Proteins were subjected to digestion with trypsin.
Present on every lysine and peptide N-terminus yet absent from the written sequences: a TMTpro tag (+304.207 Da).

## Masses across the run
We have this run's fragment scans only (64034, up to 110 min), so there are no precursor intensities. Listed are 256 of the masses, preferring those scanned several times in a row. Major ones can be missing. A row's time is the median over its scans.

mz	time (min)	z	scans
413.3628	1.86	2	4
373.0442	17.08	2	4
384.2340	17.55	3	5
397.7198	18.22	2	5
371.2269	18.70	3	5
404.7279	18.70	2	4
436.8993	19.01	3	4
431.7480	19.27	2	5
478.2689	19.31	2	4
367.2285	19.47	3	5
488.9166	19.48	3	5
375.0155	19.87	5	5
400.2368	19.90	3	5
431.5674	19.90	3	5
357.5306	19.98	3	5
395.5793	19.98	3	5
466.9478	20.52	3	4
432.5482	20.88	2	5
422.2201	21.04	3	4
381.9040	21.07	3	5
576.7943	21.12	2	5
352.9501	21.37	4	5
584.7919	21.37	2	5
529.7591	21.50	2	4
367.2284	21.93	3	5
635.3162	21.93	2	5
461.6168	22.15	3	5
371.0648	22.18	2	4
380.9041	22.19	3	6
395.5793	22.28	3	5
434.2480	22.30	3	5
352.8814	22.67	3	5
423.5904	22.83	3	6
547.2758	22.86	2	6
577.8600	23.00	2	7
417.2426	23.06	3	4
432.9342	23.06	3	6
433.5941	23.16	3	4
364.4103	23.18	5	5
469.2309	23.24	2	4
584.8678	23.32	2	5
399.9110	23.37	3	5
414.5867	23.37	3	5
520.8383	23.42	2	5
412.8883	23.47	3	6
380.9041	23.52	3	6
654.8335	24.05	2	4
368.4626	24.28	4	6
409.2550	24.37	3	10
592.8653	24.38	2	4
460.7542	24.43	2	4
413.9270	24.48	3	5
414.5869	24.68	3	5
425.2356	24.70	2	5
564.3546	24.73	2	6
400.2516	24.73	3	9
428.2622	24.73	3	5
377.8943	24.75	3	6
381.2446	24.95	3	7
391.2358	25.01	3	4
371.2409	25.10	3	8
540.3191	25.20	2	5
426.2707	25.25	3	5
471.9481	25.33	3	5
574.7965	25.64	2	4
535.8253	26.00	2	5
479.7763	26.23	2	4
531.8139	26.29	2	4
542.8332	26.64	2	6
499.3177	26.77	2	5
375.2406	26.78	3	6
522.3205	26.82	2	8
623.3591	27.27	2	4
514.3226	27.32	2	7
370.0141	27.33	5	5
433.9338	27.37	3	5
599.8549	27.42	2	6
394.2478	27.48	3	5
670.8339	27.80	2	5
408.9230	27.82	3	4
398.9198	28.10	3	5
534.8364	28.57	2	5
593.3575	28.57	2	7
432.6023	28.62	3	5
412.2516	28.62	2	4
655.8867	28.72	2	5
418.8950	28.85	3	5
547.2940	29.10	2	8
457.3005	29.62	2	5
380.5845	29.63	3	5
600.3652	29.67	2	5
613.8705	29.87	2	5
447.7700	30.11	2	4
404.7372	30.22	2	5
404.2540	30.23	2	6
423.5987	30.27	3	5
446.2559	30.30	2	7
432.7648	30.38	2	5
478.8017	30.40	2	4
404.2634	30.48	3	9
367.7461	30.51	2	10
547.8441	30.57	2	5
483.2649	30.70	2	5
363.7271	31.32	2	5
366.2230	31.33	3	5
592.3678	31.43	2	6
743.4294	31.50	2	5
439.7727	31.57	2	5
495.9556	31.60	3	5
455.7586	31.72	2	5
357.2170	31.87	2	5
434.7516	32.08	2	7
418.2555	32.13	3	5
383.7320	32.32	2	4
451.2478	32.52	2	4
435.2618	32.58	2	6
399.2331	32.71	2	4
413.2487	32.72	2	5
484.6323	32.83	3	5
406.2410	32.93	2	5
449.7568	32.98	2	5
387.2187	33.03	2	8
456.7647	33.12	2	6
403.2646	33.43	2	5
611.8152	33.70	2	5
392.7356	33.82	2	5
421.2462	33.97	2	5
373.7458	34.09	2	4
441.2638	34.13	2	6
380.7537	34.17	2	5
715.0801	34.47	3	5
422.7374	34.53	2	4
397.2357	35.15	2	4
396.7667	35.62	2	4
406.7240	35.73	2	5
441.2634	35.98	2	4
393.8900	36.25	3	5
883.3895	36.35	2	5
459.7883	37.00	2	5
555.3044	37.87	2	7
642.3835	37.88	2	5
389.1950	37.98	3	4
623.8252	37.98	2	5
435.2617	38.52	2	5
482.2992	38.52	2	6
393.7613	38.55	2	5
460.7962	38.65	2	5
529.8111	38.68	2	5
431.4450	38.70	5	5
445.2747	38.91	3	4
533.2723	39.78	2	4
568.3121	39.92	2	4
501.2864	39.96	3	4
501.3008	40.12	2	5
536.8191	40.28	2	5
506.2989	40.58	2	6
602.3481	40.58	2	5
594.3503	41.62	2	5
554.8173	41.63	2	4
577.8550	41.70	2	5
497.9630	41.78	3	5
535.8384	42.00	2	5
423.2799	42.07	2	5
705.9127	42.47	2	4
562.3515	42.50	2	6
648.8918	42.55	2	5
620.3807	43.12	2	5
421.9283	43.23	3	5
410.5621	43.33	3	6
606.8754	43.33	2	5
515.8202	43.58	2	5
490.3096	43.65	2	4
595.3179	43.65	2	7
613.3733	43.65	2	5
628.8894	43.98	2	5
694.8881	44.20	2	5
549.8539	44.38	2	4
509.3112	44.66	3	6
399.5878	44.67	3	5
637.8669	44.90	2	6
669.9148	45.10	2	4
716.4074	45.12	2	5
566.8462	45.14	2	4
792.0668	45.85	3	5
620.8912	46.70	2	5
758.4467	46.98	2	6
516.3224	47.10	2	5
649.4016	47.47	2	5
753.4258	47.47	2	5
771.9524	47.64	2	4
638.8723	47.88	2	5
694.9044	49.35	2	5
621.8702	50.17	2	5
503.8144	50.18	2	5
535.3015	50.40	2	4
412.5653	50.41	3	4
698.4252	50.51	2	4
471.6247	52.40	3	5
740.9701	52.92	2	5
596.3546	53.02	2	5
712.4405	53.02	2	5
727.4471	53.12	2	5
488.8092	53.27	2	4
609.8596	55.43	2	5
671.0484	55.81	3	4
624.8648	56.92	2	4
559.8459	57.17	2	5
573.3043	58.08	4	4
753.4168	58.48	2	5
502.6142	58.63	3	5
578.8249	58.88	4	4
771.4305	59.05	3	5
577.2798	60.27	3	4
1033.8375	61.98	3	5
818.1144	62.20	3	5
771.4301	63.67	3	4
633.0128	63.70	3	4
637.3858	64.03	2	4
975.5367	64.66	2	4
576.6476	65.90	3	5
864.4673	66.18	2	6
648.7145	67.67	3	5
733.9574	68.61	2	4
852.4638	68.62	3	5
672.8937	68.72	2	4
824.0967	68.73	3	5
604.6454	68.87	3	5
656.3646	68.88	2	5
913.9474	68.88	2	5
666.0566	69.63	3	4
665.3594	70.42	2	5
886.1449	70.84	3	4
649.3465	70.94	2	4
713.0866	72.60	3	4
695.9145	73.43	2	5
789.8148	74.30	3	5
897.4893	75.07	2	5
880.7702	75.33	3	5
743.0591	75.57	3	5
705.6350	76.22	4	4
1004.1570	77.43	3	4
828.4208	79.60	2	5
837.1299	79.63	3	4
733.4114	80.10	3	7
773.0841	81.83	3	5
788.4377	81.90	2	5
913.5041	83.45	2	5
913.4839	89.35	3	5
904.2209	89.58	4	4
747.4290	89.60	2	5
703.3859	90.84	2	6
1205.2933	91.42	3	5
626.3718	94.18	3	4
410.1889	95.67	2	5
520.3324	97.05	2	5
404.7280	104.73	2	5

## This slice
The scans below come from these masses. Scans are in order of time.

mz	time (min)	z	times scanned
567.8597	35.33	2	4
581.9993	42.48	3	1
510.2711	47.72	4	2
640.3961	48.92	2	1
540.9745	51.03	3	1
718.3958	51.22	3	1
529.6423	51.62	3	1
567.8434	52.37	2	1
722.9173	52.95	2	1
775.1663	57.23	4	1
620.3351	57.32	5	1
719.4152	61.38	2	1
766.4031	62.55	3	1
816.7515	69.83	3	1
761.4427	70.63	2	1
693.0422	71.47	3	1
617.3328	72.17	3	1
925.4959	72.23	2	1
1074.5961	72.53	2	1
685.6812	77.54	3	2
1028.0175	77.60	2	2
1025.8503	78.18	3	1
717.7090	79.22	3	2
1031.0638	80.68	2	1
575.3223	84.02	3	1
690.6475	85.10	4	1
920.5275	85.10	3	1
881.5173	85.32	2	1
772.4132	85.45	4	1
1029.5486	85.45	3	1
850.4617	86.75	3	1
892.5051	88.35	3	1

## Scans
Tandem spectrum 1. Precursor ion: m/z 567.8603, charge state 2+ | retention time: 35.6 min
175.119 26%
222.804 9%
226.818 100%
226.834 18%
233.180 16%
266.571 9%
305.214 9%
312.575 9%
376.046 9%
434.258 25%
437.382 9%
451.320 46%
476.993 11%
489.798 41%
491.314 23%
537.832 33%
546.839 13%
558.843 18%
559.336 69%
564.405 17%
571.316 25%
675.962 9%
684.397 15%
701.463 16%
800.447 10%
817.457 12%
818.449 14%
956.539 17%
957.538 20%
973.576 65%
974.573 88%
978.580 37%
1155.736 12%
ID: unassigned

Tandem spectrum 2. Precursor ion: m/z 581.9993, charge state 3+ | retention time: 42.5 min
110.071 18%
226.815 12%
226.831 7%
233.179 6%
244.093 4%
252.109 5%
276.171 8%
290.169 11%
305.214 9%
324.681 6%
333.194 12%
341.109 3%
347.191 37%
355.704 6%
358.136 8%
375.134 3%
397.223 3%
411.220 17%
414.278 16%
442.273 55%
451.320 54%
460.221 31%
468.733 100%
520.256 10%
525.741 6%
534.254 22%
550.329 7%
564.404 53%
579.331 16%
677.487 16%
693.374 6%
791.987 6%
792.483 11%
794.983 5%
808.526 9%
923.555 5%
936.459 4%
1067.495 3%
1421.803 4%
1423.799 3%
ID: HHNQDMIIK
Posterior probability: 0.99
Other candidates: none found
Explained peaks: 110.071: Imm-H, 244.093: QD internal, 252.109: HN internal, 290.169: b2^2, 305.214: cleaved tag, 347.191: b3^2, 358.136: NQD internal, 375.134: QDM internal, 411.220: b4^2, 414.278: a1, 442.273: b1, 451.320: y1, 460.221: b5-NH3^2, 468.733: b5^2, 525.741: b6-NH3^2, 534.254: b6^2, 564.404: y2, 579.331: b2, 677.487: y3, 693.374: b3, 808.526: y4, 923.555: y5, 936.459: b5, 1067.495: b6

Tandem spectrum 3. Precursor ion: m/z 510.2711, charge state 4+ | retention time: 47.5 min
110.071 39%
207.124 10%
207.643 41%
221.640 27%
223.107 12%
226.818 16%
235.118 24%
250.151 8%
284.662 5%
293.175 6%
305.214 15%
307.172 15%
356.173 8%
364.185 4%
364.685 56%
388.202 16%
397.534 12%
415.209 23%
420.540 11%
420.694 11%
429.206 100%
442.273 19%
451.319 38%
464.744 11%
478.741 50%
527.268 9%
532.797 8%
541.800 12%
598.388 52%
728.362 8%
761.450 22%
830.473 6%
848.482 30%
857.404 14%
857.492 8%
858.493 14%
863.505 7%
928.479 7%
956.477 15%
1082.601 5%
ID: HGNDEVPHSYFK
Posterior probability: 0.99
Other candidates: none found
Explained peaks: 110.071: Imm-H, 207.124: PH-CO internal, 221.640: b1^2, 235.118: PH internal, 250.151: b2^2, 305.214: cleaved tag, 307.172: b3^2, 356.173: b4-NH3^2, 364.685: b4^2, 397.534: b8^3, 420.694: b5-NH3^2, 429.206: b5^2, 442.273: b1, 451.319: y1, 478.741: b6^2, 527.268: b7^2, 532.797: y6-H2O^2, 541.800: y6^2, 598.388: y2, 728.362: b4, 761.450: y3, 830.473: y4-H2O, 848.482: y4, 857.404: b5, 928.479: a6, 956.477: b6, 1082.601: y6

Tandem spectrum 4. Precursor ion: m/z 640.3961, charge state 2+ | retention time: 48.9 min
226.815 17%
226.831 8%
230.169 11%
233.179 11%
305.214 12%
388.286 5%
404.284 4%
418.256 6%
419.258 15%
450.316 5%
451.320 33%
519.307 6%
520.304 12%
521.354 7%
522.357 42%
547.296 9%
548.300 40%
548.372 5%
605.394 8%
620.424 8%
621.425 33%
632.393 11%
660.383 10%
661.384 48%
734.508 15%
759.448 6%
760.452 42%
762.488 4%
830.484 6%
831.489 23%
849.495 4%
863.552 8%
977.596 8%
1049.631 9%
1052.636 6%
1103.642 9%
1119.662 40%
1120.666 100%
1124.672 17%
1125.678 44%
ID: VAGEAPK
Posterior probability: 0.50
Other candidates: AGDIAPK (prob. 0.10); VN[Deamidated]GVGPK (prob. 0.05)
Explained peaks (best match): 305.214: cleaved tag, 404.284: b1, 451.320: y1, 548.372: y2, 661.384: b4

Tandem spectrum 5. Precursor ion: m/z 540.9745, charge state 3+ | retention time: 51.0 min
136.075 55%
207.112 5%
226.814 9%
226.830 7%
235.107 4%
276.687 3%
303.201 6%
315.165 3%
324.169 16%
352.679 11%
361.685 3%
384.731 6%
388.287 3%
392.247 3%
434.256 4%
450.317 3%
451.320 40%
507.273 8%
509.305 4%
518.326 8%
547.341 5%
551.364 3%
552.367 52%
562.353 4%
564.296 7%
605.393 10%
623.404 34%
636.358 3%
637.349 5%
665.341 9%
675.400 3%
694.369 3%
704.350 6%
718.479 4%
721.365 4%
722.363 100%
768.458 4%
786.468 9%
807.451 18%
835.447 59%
ID: SDGTGLYATK
Posterior probability: 0.99
Other candidates: none found
Explained peaks: 136.075: Imm-Y, 207.112: YA-CO internal, 235.107: YA internal, 276.687: y2^2, 303.201: y3-H2O^2, 384.731: y4-H2O^2, 392.247: b1, 451.320: y1, 507.273: b2, 552.367: y2, 564.296: b3, 605.393: y3-H2O, 623.404: y3, 637.349: a4, 665.341: b4, 694.369: a5, 704.350: b5-H2O, 722.363: b5, 768.458: y4-H2O, 786.468: y4, 807.451: a6, 835.447: b6

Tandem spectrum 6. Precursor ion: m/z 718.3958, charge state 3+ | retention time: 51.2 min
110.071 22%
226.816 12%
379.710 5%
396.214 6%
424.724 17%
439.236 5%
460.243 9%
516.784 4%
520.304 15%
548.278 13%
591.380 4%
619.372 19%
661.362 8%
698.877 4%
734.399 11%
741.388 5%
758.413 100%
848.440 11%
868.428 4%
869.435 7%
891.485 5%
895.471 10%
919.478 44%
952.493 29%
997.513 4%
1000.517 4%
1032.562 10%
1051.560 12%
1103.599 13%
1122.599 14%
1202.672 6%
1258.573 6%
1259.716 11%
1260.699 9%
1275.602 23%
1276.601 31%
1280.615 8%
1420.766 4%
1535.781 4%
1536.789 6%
ID: TNVNGGAIAVGHPLGASGTR
Posterior probability: 0.99
Other candidates: none found
Explained peaks: 110.071: Imm-H, 379.710: y8^2, 439.236: y9-H2O^2, 520.304: b2, 548.278: y6, 591.380: a3, 619.372: b3, 661.362: y7, 741.388: y8-NH3, 758.413: y8, 895.471: y9, 952.493: y10, 1051.560: y11, 1122.599: y12, 1420.766: y16

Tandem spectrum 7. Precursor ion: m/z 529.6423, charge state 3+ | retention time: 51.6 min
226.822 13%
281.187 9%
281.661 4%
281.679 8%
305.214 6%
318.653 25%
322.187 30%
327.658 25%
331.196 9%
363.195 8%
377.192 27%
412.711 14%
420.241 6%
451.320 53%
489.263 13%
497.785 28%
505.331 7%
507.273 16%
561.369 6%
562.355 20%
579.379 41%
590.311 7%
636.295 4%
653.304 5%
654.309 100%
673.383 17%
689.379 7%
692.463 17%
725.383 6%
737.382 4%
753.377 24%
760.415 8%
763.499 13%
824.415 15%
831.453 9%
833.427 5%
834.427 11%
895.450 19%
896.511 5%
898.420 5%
ID: DSM[Oxidation]VAALQK
Posterior probability: 0.99
Other candidates: none found
Explained peaks: 281.679: y2-NH3^2, 305.214: cleaved tag, 420.241: b1, 451.320: y1, 489.263: b2-H2O, 507.273: b2, 561.369: y2-H2O, 562.355: y2-NH3, 579.379: y2, 590.311: b3-CH4SO, 636.295: b3-H2O, 654.309: b3, 689.379: b4-CH4SO, 692.463: y3, 725.383: a4, 753.377: b4, 760.415: b5-CH4SO, 763.499: y4, 824.415: b5, 831.453: b6-CH4SO, 895.450: b6

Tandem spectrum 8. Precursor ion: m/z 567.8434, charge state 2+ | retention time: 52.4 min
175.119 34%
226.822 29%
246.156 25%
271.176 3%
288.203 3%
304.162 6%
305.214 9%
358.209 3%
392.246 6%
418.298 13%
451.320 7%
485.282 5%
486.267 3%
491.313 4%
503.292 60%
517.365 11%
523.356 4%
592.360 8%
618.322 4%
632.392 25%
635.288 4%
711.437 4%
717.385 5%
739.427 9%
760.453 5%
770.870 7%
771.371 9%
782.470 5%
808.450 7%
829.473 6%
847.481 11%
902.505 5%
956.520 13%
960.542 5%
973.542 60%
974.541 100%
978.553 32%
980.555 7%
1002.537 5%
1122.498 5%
ID: LVDQSLR
Posterior probability: 0.99
Other candidates: none found
Explained peaks: 175.119: y1, 271.176: y2-NH3, 288.203: y2, 305.214: cleaved tag, 358.209: y3-NH3, 418.298: b1, 485.282: y4-H2O, 486.267: y4-NH3, 503.292: y4, 517.365: b2, 618.322: y5, 632.392: b3, 717.385: y6, 760.453: b4, 829.473: b5-H2O, 847.481: b5

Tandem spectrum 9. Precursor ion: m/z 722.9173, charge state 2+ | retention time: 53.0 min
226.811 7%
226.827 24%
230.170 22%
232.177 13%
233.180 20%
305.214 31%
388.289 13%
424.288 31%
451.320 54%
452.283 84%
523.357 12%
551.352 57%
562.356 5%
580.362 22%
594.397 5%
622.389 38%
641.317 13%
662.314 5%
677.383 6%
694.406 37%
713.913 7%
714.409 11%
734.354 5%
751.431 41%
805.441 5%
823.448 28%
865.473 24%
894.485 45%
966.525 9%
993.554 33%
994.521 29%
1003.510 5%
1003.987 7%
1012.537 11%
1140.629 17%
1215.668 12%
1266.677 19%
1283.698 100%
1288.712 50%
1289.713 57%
ID: FVAENEK
Posterior probability: 0.99
Other candidates: none found
Explained peaks: 305.214: cleaved tag, 424.288: a1, 451.320: y1, 452.283: b1, 523.357: a2, 551.352: b2, 562.356: y2-H2O, 580.362: y2, 594.397: a3, 622.389: b3, 677.383: y3-NH3, 694.406: y3, 713.913: precursor-H2O^2, 714.409: precursor-NH3^2, 751.431: b4, 805.441: y4-H2O, 823.448: y4, 865.473: b5, 894.485: y5, 966.525: a6, 993.554: y6, 994.521: b6

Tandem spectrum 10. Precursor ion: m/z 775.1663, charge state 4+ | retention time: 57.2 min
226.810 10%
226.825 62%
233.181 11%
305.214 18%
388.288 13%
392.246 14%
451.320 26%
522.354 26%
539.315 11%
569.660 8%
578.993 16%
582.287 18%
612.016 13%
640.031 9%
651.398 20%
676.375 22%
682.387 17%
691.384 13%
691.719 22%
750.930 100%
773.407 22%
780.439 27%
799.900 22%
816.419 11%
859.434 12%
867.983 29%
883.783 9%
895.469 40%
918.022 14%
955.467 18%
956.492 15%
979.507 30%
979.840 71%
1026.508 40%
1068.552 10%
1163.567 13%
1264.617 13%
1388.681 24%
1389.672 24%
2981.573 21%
ID: SFAESEIKPHVTHMDEEAK
Posterior probability: 0.99
Other candidates: none found
Explained peaks: 305.214: cleaved tag, 392.246: b1, 451.320: y1, 522.354: y2, 539.315: b2, 578.993: b10^3, 582.287: y7^2, 612.016: b11^3, 651.398: y3, 691.384: b13^3, 691.719: b13^3 13C, 750.930: b8^2, 773.407: b15^3, 780.439: y4, 816.419: b16^3, 859.434: b17^3, 867.983: b10^2, 895.469: y5, 955.467: b6, 1026.508: y6, 1068.552: b7, 1163.567: y7, 1264.617: y8

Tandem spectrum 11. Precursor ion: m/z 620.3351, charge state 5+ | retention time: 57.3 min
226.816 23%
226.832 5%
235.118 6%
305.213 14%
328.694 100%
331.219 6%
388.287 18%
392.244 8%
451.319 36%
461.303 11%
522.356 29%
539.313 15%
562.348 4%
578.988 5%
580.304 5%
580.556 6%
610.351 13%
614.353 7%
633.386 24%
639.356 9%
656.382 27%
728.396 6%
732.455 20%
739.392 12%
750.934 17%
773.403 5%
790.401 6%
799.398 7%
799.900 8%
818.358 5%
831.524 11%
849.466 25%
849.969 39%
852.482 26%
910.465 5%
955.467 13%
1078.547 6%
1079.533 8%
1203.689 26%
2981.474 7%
Same neutral mass as scan 10, at another charge and at about the same time. Recurring here: scan 10's b1, b2, b6, b8^2, b10^3, b15^3, y1 and y2.
ID: SFAESEIKPHVTHMDEEAK
Posterior probability: 0.99
Other candidates: none found
Explained peaks: 305.213: cleaved tag, 392.244: b1, 451.319: y1, 522.356: y2, 539.313: b2, 578.988: b10^3, 610.351: b3, 633.386: y3-H2O, 739.392: b4, 750.934: b8^2, 773.403: b15^3, 790.401: y11-H2O^2, 799.398: y11^2, 799.900: y11^2 13C, 955.467: b6
Further peaks fit a co-eluting peptide: VGTAVVTGVDPVERR, 3+, precursor 620.36. Ions: 331.219: y2, 461.303: b2, 562.348: b3, 656.382: y5, 732.455: b5, 831.524: b6, 1203.689: b10

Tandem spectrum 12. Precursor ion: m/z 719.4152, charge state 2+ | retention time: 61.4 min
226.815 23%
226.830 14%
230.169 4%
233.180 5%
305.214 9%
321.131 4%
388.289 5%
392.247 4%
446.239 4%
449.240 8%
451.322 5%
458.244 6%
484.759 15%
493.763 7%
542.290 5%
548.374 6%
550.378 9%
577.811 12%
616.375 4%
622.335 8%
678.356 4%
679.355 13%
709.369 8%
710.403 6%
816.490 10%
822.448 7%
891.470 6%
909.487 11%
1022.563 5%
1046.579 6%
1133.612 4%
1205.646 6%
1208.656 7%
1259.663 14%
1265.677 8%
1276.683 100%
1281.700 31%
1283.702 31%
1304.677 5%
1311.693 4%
ID: STESLSLQLR
Posterior probability: 0.99
Other candidates: none found
Explained peaks: 305.214: cleaved tag, 392.247: b1, 616.375: y5, 622.335: b3, 709.369: b4, 710.403: precursor-H2O^2, 816.490: y7, 822.448: b5, 891.470: b6-H2O, 909.487: b6, 1022.563: b7, 1046.579: y9

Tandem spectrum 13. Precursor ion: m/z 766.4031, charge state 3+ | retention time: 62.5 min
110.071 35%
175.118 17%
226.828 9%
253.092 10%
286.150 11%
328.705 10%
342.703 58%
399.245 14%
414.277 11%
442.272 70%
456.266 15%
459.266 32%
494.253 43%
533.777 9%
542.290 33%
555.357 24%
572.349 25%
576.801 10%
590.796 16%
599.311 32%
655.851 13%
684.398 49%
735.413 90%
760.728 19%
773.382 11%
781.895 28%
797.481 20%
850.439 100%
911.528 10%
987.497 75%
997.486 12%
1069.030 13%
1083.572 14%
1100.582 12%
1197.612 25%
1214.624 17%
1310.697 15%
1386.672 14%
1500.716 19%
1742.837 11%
ID: HIEINGDNLHDYLGVQR
Posterior probability: 0.99
Other candidates: none found
Explained peaks: 110.071: Imm-H, 175.118: y1, 253.092: HD internal, 286.150: y2-NH3, 342.703: b3^2, 399.245: b4^2, 414.277: a1, 442.272: b1, 456.266: b5^2, 459.266: y4, 494.253: y8^2, 533.777: b7-NH3^2, 542.290: b7^2, 555.357: b2, 572.349: y5, 590.796: b8-NH3^2, 599.311: b8^2, 655.851: b9^2, 684.398: b3, 735.413: y6, 760.728: precursor-NH3^3, 773.382: b11-NH3^2, 781.895: b11^2, 797.481: b4, 850.439: y7, 911.528: b5, 987.497: y8, 1083.572: b7, 1100.582: y9, 1197.612: b8, 1214.624: y10, 1310.697: b9, 1386.672: y12, 1500.716: y13, 1742.837: y15

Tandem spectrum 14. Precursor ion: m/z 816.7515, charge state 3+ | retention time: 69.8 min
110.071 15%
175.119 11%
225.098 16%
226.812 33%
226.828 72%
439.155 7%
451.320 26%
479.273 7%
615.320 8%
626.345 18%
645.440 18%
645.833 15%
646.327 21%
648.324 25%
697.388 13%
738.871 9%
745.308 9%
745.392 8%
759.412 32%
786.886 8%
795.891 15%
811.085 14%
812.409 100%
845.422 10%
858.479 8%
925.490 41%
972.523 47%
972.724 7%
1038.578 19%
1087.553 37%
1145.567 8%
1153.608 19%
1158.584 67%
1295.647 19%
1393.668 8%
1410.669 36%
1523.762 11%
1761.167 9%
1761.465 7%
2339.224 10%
ID: SSFADILN[Deamidated]HADNVINQQTR
Posterior probability: 0.99
Other candidates: none found
Explained peaks: 110.071: Imm-H, 175.119: y1, 439.155: N[Deamidated]HAD internal, 479.273: b2, 626.345: b3, 645.833: b9^2, 646.327: y5, 648.324: y11^2, 697.388: b4, 738.871: b11^2, 759.412: y6, 786.886: b12-H2O^2, 795.891: b12^2, 811.085: precursor-NH3^3, 812.409: b5, 845.422: b13^2, 858.479: y7, 925.490: b6, 972.523: y8, 1038.578: b7, 1087.553: y9, 1153.608: b8, 1158.584: y10, 1295.647: y11, 1410.669: y12, 1523.762: y13

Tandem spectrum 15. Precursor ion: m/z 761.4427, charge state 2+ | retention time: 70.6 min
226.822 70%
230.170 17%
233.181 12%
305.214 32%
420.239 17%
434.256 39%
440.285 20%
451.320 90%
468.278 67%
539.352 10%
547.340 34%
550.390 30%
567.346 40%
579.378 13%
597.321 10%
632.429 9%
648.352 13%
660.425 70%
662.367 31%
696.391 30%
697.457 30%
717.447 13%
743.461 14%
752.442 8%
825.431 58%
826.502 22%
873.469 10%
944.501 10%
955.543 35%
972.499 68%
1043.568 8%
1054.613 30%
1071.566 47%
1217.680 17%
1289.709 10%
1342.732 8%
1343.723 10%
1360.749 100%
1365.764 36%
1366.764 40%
ID: YVEEFVK
Posterior probability: 0.99
Other candidates: none found
Explained peaks: 305.214: cleaved tag, 440.285: a1, 451.320: y1, 468.278: b1, 539.352: a2, 550.390: y2, 567.346: b2, 696.391: b3, 697.457: y3, 752.442: precursor-H2O^2, 825.431: b4, 826.502: y4, 944.501: a5, 955.543: y5, 972.499: b5, 1043.568: a6, 1054.613: y6, 1071.566: b6

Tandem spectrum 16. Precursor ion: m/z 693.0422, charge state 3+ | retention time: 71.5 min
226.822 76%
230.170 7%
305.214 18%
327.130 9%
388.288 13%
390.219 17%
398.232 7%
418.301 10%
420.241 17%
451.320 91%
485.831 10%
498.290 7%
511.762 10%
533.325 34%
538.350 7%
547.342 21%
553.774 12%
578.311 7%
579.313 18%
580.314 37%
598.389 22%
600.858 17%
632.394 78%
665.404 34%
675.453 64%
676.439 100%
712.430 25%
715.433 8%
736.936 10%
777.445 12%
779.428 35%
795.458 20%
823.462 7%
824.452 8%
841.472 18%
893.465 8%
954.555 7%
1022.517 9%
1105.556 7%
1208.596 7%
ID: DIVM[Oxidation]NETLENFK
Posterior probability: 0.99
Other candidates: none found
Explained peaks: 305.214: cleaved tag, 420.241: b1, 451.320: y1, 533.325: b2, 598.389: y2, 632.394: b3, 712.430: y3, 715.433: b4-CH4SO, 779.428: b4, 823.462: y4-H2O, 824.452: y4-NH3, 841.472: y4, 893.465: b5, 954.555: y5, 1022.517: b6, 1105.556: b7-H2O

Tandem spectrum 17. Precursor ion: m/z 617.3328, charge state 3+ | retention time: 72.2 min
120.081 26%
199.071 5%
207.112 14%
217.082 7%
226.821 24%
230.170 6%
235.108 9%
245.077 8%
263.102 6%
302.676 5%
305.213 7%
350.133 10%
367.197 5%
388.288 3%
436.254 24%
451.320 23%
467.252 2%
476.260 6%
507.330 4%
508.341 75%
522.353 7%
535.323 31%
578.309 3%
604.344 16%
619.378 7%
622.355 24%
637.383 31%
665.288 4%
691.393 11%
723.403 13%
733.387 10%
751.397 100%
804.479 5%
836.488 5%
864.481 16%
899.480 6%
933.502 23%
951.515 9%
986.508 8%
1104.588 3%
ID: MVSEISFDEGK
Posterior probability: 0.99
Other candidates: none found
Explained peaks: 120.081: Imm-F, 199.071: SE-H2O internal, 207.112: SF-CO internal, 217.082: SE internal, 235.108: SF internal, 245.077: DE internal, 263.102: FD internal, 305.213: cleaved tag, 350.133: SFD internal, 436.254: b1, 451.320: y1, 507.330: a2, 508.341: y2, 535.323: b2, 604.344: b3-H2O, 619.378: y3-H2O, 622.355: b3, 637.383: y3, 723.403: a4, 733.387: b4-H2O, 751.397: b4, 836.488: a5, 864.481: b5, 899.480: y5, 933.502: b6-H2O, 951.515: b6, 986.508: y6
Further peaks fit a co-eluting peptide: ESGIIQGDLIAK, 3+, precursor 618.04. Ions: 522.353: y2, 578.309: b3, 691.393: b4, 804.479: b5, 1104.588: b8

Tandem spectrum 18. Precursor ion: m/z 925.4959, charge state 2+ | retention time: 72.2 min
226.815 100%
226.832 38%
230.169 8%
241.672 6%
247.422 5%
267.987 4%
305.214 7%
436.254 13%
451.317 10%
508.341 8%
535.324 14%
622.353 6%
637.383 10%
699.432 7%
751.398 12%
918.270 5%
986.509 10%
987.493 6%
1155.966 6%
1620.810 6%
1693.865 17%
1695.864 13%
The same neutral mass as scan 17, at another charge and at about the same time. Shared peaks include scan 17's b1, b2, b3, b4, y1, y2, y3 and y6.
ID: MVSEISFDEGK
Posterior probability: 0.99
Other candidates: none found
Explained peaks: 305.214: cleaved tag, 436.254: b1, 451.317: y1, 508.341: y2, 535.324: b2, 622.353: b3, 637.383: y3, 751.398: b4, 986.509: y6

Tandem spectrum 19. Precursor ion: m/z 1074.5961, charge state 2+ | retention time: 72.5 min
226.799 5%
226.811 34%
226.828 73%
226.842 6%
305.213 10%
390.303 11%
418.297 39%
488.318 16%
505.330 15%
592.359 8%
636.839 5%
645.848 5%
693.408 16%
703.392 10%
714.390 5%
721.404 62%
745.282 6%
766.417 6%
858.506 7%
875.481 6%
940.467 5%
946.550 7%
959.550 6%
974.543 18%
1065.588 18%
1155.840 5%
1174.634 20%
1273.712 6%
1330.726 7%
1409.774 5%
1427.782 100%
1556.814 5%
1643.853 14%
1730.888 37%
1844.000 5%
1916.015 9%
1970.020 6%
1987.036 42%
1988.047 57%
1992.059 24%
ID: LSSEPGVSQTQLEILSR
Posterior probability: 0.99
Other candidates: none found
Explained peaks: 305.213: cleaved tag, 390.303: a1, 418.297: b1, 488.318: y4, 505.330: b2, 592.359: b3, 693.408: a4, 703.392: b4-H2O, 714.390: y13^2, 721.404: b4, 858.506: y7, 875.481: b6, 946.550: a7, 959.550: y8, 974.543: b7, 1065.588: precursor-H2O^2, 1174.634: y10, 1273.712: y11, 1330.726: y12, 1409.774: y13-H2O, 1427.782: y13, 1556.814: y14, 1643.853: y15, 1730.888: y16

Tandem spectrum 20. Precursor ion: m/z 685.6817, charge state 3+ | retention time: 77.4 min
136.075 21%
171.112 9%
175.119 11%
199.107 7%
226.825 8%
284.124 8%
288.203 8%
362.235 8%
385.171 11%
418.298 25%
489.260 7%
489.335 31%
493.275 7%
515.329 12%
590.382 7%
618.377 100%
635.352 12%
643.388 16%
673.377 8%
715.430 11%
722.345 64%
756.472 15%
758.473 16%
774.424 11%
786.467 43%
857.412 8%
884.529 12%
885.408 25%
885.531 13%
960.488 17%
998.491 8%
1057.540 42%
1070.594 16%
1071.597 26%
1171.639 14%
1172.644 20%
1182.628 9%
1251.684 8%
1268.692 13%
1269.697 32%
ID: GMNDYLPGETAIWQR
Posterior probability: 0.99
Other candidates: none found
Explained peaks: 136.075: Imm-Y, 175.119: y1, 284.124: PGE internal, 362.235: b1, 385.171: PGET internal, 489.260: y3, 493.275: b2, 673.377: y5, 722.345: b4, 774.424: y6, 857.412: a5, 885.408: b5, 960.488: y8, 998.491: b6, 1057.540: y9
Further peaks fit a co-eluting peptide: LAEPAPTGEQLQNILR, 3+, precursor 685.39. Ions: 288.203: y2, 489.335: b2, 515.329: y4, 618.377: b3, 643.388: y5, 715.430: b4, 756.472: y6, 786.467: b5, 884.529: y7, 1070.594: y9, 1171.639: y10, 1268.692: y11

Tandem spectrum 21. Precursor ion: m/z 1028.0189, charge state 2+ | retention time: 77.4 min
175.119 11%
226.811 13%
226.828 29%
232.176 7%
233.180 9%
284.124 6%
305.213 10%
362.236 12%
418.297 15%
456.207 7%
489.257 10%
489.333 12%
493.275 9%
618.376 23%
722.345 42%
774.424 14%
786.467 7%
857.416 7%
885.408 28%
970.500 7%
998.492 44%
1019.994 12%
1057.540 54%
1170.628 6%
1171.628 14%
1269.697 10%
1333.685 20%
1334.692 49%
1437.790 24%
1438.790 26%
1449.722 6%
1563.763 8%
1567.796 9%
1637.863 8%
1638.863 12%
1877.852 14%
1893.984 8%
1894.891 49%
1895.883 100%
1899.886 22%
Same neutral mass as scan 20, at another charge and at about the same time. Recurring here: scan 20's b2, b4, b5, b6, y1, y3, y6 and y9.
ID: GMNDYLPGETAIWQR
Posterior probability: 0.99
Other candidates: none found
Explained peaks: 175.119: y1, 284.124: PGE internal, 305.213: cleaved tag, 362.236: b1, 456.207: PGETA internal, 489.257: y3, 493.275: b2, 722.345: b4, 774.424: y6, 857.416: a5, 885.408: b5, 970.500: a6, 998.492: b6, 1057.540: y9, 1170.628: y10, 1333.685: y11

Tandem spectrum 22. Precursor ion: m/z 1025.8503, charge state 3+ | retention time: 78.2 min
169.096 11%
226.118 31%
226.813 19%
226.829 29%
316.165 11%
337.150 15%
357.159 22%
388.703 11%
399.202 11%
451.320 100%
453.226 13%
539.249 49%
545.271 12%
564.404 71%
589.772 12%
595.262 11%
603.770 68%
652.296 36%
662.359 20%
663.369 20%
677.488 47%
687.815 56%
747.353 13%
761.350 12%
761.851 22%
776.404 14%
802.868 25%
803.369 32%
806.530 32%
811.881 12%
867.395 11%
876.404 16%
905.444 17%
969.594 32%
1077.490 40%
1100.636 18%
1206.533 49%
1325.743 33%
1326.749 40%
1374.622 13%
ID: YGHNEGDEPAFTQPQMYELIK
Posterior probability: 0.99
Other candidates: none found
Explained peaks: 169.096: PA internal, 226.118: QP internal, 316.165: PAF internal, 357.159: PQM internal, 388.703: b4^2, 451.320: y1, 453.226: b5^2, 539.249: b7^2, 545.271: PAFTQ internal, 564.404: y2, 595.262: b8-NH3^2, 603.770: b8^2, 652.296: b9^2, 662.359: b3, 677.488: y3, 687.815: b10^2, 761.350: b11^2, 776.404: b4, 802.868: b12-H2O^2, 803.369: b12-H2O^2 13C, 806.530: y4, 811.881: b12^2, 867.395: b13-NH3^2, 905.444: b5, 969.594: y5, 1077.490: b7, 1100.636: y6, 1206.533: b8, 1325.743: y8, 1326.749: y8 13C, 1374.622: b10

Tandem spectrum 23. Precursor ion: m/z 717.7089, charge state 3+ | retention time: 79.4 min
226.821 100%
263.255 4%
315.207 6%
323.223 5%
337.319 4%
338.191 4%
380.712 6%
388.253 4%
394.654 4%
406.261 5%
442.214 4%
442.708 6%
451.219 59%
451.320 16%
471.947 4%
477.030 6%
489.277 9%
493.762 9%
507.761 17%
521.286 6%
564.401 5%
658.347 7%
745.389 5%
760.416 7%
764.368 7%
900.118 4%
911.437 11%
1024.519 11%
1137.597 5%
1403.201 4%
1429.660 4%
ID: TDHQDLIIFENAAFGR
Posterior probability: 0.99
Other candidates: none found
Explained peaks: 406.261: b1, 442.214: b5-H2O^2, 442.708: b5-NH3^2, 451.219: b5^2, 507.761: b6^2, 521.286: b2, 658.347: b3, 764.368: y7, 911.437: y8, 1024.519: y9, 1137.597: y10

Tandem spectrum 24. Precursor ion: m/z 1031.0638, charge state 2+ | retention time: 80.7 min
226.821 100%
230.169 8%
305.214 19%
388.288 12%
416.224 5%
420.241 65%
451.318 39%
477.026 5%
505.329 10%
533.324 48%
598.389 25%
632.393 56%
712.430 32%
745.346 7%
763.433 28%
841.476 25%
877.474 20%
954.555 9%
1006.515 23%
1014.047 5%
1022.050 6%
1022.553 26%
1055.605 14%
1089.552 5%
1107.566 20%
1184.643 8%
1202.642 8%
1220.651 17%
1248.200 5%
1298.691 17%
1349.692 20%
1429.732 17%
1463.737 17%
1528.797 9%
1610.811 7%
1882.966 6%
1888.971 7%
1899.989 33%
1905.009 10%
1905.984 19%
Compared with scan 16, this peptide measures about 15.99 Da lighter. Shared peaks include that scan's b1, b2, b3, y1, y2, y3, y4 and y5. Moved by the same mass: scan 16's b4 to 763.433, b5 to 877.474, b6 to 1006.515.
ID: DIVMNETLENFK
Posterior probability: 0.99
Other candidates: none found
Explained peaks: 305.214: cleaved tag, 420.241: b1, 451.318: y1, 505.329: a2, 533.324: b2, 598.389: y2, 632.393: b3, 712.430: y3, 763.433: b4, 841.476: y4, 877.474: b5, 954.555: y5, 1006.515: b6, 1022.050: precursor-H2O^2, 1022.553: precursor-NH3^2, 1055.605: y6, 1089.552: b7-H2O, 1107.566: b7, 1184.643: y7, 1202.642: b8-H2O, 1220.651: b8, 1298.691: y8, 1349.692: b9, 1429.732: y9, 1463.737: b10, 1528.797: y10, 1610.811: b11

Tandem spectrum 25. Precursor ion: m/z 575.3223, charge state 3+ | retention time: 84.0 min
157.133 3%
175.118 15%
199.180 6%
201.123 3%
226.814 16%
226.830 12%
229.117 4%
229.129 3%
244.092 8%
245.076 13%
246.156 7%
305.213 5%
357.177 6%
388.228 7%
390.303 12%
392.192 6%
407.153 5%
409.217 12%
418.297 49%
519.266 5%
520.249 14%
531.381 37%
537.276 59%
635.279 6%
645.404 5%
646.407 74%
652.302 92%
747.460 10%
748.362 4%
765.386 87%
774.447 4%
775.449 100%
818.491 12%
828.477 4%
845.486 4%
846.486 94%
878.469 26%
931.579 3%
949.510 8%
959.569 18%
ID: LIDEALLDQYAR
Posterior probability: 0.99
Other candidates: none found
Explained peaks: 175.118: y1, 201.123: ID-CO internal, 229.117: ID internal, 229.129: y2-NH3, 244.092: DQ internal, 245.076: DE internal, 246.156: y2, 305.213: cleaved tag, 357.177: LDQ internal, 390.303: a1, 392.192: y3-NH3, 407.153: DQY internal, 409.217: y3, 418.297: b1, 519.266: y4-H2O, 520.249: y4-NH3, 531.381: b2, 537.276: y4, 635.279: y5-NH3, 646.407: b3, 652.302: y5, 748.362: y6-NH3, 765.386: y6, 775.449: b4, 818.491: a5, 828.477: b5-H2O, 846.486: b5, 878.469: y7, 931.579: a6, 949.510: y8, 959.569: b6

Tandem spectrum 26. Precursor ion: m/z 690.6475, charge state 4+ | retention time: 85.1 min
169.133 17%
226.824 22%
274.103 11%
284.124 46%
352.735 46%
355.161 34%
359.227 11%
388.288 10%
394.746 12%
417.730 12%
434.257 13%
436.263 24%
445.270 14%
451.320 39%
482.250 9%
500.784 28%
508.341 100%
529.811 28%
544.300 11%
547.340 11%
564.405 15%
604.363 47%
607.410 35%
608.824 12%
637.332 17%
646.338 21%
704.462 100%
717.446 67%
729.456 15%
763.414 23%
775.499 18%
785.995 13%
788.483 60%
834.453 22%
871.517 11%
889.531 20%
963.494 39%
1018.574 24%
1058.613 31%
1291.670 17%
ID: ELGLATESEGIAILPADAPVGK
Posterior probability: 0.99
Other candidates: none found
Explained peaks: 274.103: SEG internal, 284.124: PAD internal, 352.735: y4^2, 355.161: PADA internal, 434.257: b1, 451.320: y1, 508.341: y2, 529.811: y8^2, 547.340: b2, 604.363: b3, 607.410: y3, 704.462: y4, 717.446: b4, 775.499: y5, 788.483: b5, 889.531: b6, 1018.574: b7, 1058.613: y8, 1291.670: b10

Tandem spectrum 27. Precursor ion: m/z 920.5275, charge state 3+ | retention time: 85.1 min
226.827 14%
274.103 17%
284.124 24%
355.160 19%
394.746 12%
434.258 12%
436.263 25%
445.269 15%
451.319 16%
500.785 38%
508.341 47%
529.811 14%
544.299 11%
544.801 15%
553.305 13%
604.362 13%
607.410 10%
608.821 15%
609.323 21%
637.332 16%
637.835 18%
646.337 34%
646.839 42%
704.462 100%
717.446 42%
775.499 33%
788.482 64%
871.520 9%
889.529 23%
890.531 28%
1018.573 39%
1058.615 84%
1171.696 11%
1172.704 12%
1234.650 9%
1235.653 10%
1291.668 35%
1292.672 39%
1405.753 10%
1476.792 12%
Same neutral mass as scan 26, at another charge and at about the same time. The peaks in common include scan 26's b10, y1, y2, y3, y4, y5, y8 and y8^2.
ID: ELGLATESEGIAILPADAPVGK
Posterior probability: 0.99
Other candidates: none found
Explained peaks: 274.103: SEG internal, 284.124: PAD internal, 355.160: PADA internal, 434.258: b1, 451.319: y1, 508.341: y2, 529.811: y8^2, 604.362: b3, 607.410: y3, 704.462: y4, 717.446: b4, 775.499: y5, 788.482: b5, 889.529: b6, 890.531: y6, 1018.573: b7, 1058.615: y8, 1171.696: y9, 1172.704: y9 13C, 1234.650: b9, 1235.653: b9 13C, 1291.668: b10, 1292.672: b10 13C

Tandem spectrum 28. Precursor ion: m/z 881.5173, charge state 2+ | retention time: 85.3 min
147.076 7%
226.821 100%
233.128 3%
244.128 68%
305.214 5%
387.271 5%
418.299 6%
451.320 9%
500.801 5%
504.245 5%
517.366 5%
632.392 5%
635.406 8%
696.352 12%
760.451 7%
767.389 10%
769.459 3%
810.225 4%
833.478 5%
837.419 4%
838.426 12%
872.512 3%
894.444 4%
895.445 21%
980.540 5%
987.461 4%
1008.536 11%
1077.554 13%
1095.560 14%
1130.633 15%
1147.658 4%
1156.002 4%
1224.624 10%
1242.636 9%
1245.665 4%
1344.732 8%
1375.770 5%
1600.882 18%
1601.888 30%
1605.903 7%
ID: LVDTATLEVEVLR
Posterior probability: 0.90
Other candidates: none found
Explained peaks: 305.214: cleaved tag, 387.271: y3, 418.299: b1, 517.366: b2, 632.392: b3, 872.512: precursor-H2O^2, 1130.633: y10, 1147.658: b8, 1245.665: y11, 1344.732: y12, 1375.770: b10

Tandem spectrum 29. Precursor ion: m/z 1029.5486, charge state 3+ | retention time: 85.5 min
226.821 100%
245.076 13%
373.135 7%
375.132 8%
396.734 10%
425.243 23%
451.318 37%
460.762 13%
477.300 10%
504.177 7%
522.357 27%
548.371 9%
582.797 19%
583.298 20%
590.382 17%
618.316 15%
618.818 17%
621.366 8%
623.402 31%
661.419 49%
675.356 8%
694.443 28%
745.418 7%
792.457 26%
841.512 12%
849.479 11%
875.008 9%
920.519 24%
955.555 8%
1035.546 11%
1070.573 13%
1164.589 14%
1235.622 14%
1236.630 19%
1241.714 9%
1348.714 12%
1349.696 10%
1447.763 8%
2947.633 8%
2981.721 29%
ID: TALAMGADEAIVVNGEGLDNFATAK
Posterior probability: 0.99
Other candidates: none found
Explained peaks: 245.076: DE internal, 373.135: GADE internal, 375.132: MGAD internal, 451.318: y1, 477.300: b2, 522.357: y2, 590.382: b3, 623.402: y3, 661.419: b4, 694.443: y4, 792.457: b5, 841.512: y5, 849.479: b6, 920.519: b7, 955.555: y6, 1035.546: b8, 1070.573: y7, 1164.589: b9, 1235.622: b10, 1236.630: b10 13C, 1348.714: b11, 1447.763: b12

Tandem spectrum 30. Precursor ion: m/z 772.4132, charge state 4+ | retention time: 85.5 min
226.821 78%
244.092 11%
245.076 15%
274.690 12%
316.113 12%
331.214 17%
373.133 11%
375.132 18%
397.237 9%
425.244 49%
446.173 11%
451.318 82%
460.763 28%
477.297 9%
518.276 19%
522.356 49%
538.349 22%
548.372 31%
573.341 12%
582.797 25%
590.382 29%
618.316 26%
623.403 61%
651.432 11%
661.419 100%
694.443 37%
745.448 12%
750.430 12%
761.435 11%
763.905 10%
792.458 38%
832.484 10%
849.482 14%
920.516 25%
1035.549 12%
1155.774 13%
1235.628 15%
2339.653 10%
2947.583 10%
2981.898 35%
Same neutral mass as scan 29, in a different charge state and at about the same time. Recurring here: that scan's b6, b7, b8, b10, y1, y2, y3 and y4.
ID: TALAMGADEAIVVNGEGLDNFATAK
Posterior probability: 0.99
Other candidates: none found
Explained peaks: 244.092: GAD internal, 245.076: DE internal, 316.113: ADE internal, 373.133: GADE internal, 375.132: MGAD internal, 451.318: y1, 477.297: b2, 522.356: y2, 590.382: b3, 623.403: y3, 661.419: b4, 694.443: y4, 792.458: b5, 849.482: b6, 920.516: b7, 1035.549: b8, 1235.628: b10

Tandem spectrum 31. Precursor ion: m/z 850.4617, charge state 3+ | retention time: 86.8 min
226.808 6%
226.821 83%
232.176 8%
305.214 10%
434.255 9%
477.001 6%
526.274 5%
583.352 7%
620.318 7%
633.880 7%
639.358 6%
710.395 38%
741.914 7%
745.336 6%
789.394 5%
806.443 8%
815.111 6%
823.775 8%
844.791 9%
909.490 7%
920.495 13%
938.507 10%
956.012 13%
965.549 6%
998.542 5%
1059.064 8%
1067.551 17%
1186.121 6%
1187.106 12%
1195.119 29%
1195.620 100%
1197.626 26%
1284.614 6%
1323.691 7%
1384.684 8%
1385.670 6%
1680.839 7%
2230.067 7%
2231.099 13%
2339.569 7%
ID: EGELKTTDELDAIFFGR
Posterior probability: 0.99
Other candidates: none found
Explained peaks: 305.214: cleaved tag, 434.255: b1, 526.274: y4, 583.352: b5^2, 620.318: b3, 633.880: b6^2, 639.358: y5, 710.395: y6, 741.914: b8^2, 806.443: b9^2, 844.791: precursor-NH3^3, 920.495: b11^2, 938.507: y8, 956.012: b12^2, 1067.551: y9, 1384.684: y12

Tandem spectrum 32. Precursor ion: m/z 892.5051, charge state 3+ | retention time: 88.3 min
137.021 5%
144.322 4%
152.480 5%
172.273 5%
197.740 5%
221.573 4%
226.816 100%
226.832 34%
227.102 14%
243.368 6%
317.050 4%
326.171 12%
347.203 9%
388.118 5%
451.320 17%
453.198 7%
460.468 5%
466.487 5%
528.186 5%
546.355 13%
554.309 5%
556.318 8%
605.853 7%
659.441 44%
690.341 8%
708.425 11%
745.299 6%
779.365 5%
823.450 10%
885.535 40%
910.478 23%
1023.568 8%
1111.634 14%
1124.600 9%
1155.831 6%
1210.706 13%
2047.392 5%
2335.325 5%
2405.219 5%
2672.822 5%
ID: LQLPEPEVIEVTLSDEQK
Posterior probability: 0.99
Other candidates: none found
Explained peaks: 227.102: PE internal, 326.171: PEV internal, 451.320: y1, 453.198: PEPE internal, 546.355: b2, 659.441: b3, 708.425: y3, 823.450: y4, 885.535: b5, 910.478: y5, 1023.568: y6, 1111.634: b7, 1124.600: y7, 1210.706: b8

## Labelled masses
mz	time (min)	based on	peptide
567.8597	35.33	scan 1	unknown
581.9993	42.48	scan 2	HHNQDMIIK
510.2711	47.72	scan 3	HGNDEVPHSYFK
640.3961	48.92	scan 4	VAGEAPK (uncertain)
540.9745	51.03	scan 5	SDGTGLYATK
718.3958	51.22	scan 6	TNVNGGAIAVGHPLGASGTR
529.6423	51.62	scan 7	DSM[Oxidation]VAALQK
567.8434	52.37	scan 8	LVDQSLR
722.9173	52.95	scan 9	FVAENEK
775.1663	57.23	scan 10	SFAESEIKPHVTHMDEEAK
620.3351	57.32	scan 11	SFAESEIKPHVTHMDEEAK
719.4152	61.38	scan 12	STESLSLQLR
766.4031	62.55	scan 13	HIEINGDNLHDYLGVQR
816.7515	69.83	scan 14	SSFADILN[Deamidated]HADNVINQQTR
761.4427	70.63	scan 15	YVEEFVK
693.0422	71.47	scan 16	DIVM[Oxidation]NETLENFK
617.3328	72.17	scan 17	MVSEISFDEGK
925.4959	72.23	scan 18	MVSEISFDEGK
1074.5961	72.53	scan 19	LSSEPGVSQTQLEILSR
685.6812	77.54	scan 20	GMNDYLPGETAIWQR
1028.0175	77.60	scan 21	GMNDYLPGETAIWQR
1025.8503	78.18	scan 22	YGHNEGDEPAFTQPQMYELIK
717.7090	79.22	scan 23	TDHQDLIIFENAAFGR
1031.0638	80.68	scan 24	DIVMNETLENFK
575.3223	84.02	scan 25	LIDEALLDQYAR
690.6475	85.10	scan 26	ELGLATESEGIAILPADAPVGK
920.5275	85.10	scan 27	ELGLATESEGIAILPADAPVGK
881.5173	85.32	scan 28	LVDTATLEVEVLR
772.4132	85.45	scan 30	TALAMGADEAIVVNGEGLDNFATAK
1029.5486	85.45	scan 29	TALAMGADEAIVVNGEGLDNFATAK
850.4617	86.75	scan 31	EGELKTTDELDAIFFGR
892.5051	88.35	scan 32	LQLPEPEVIEVTLSDEQK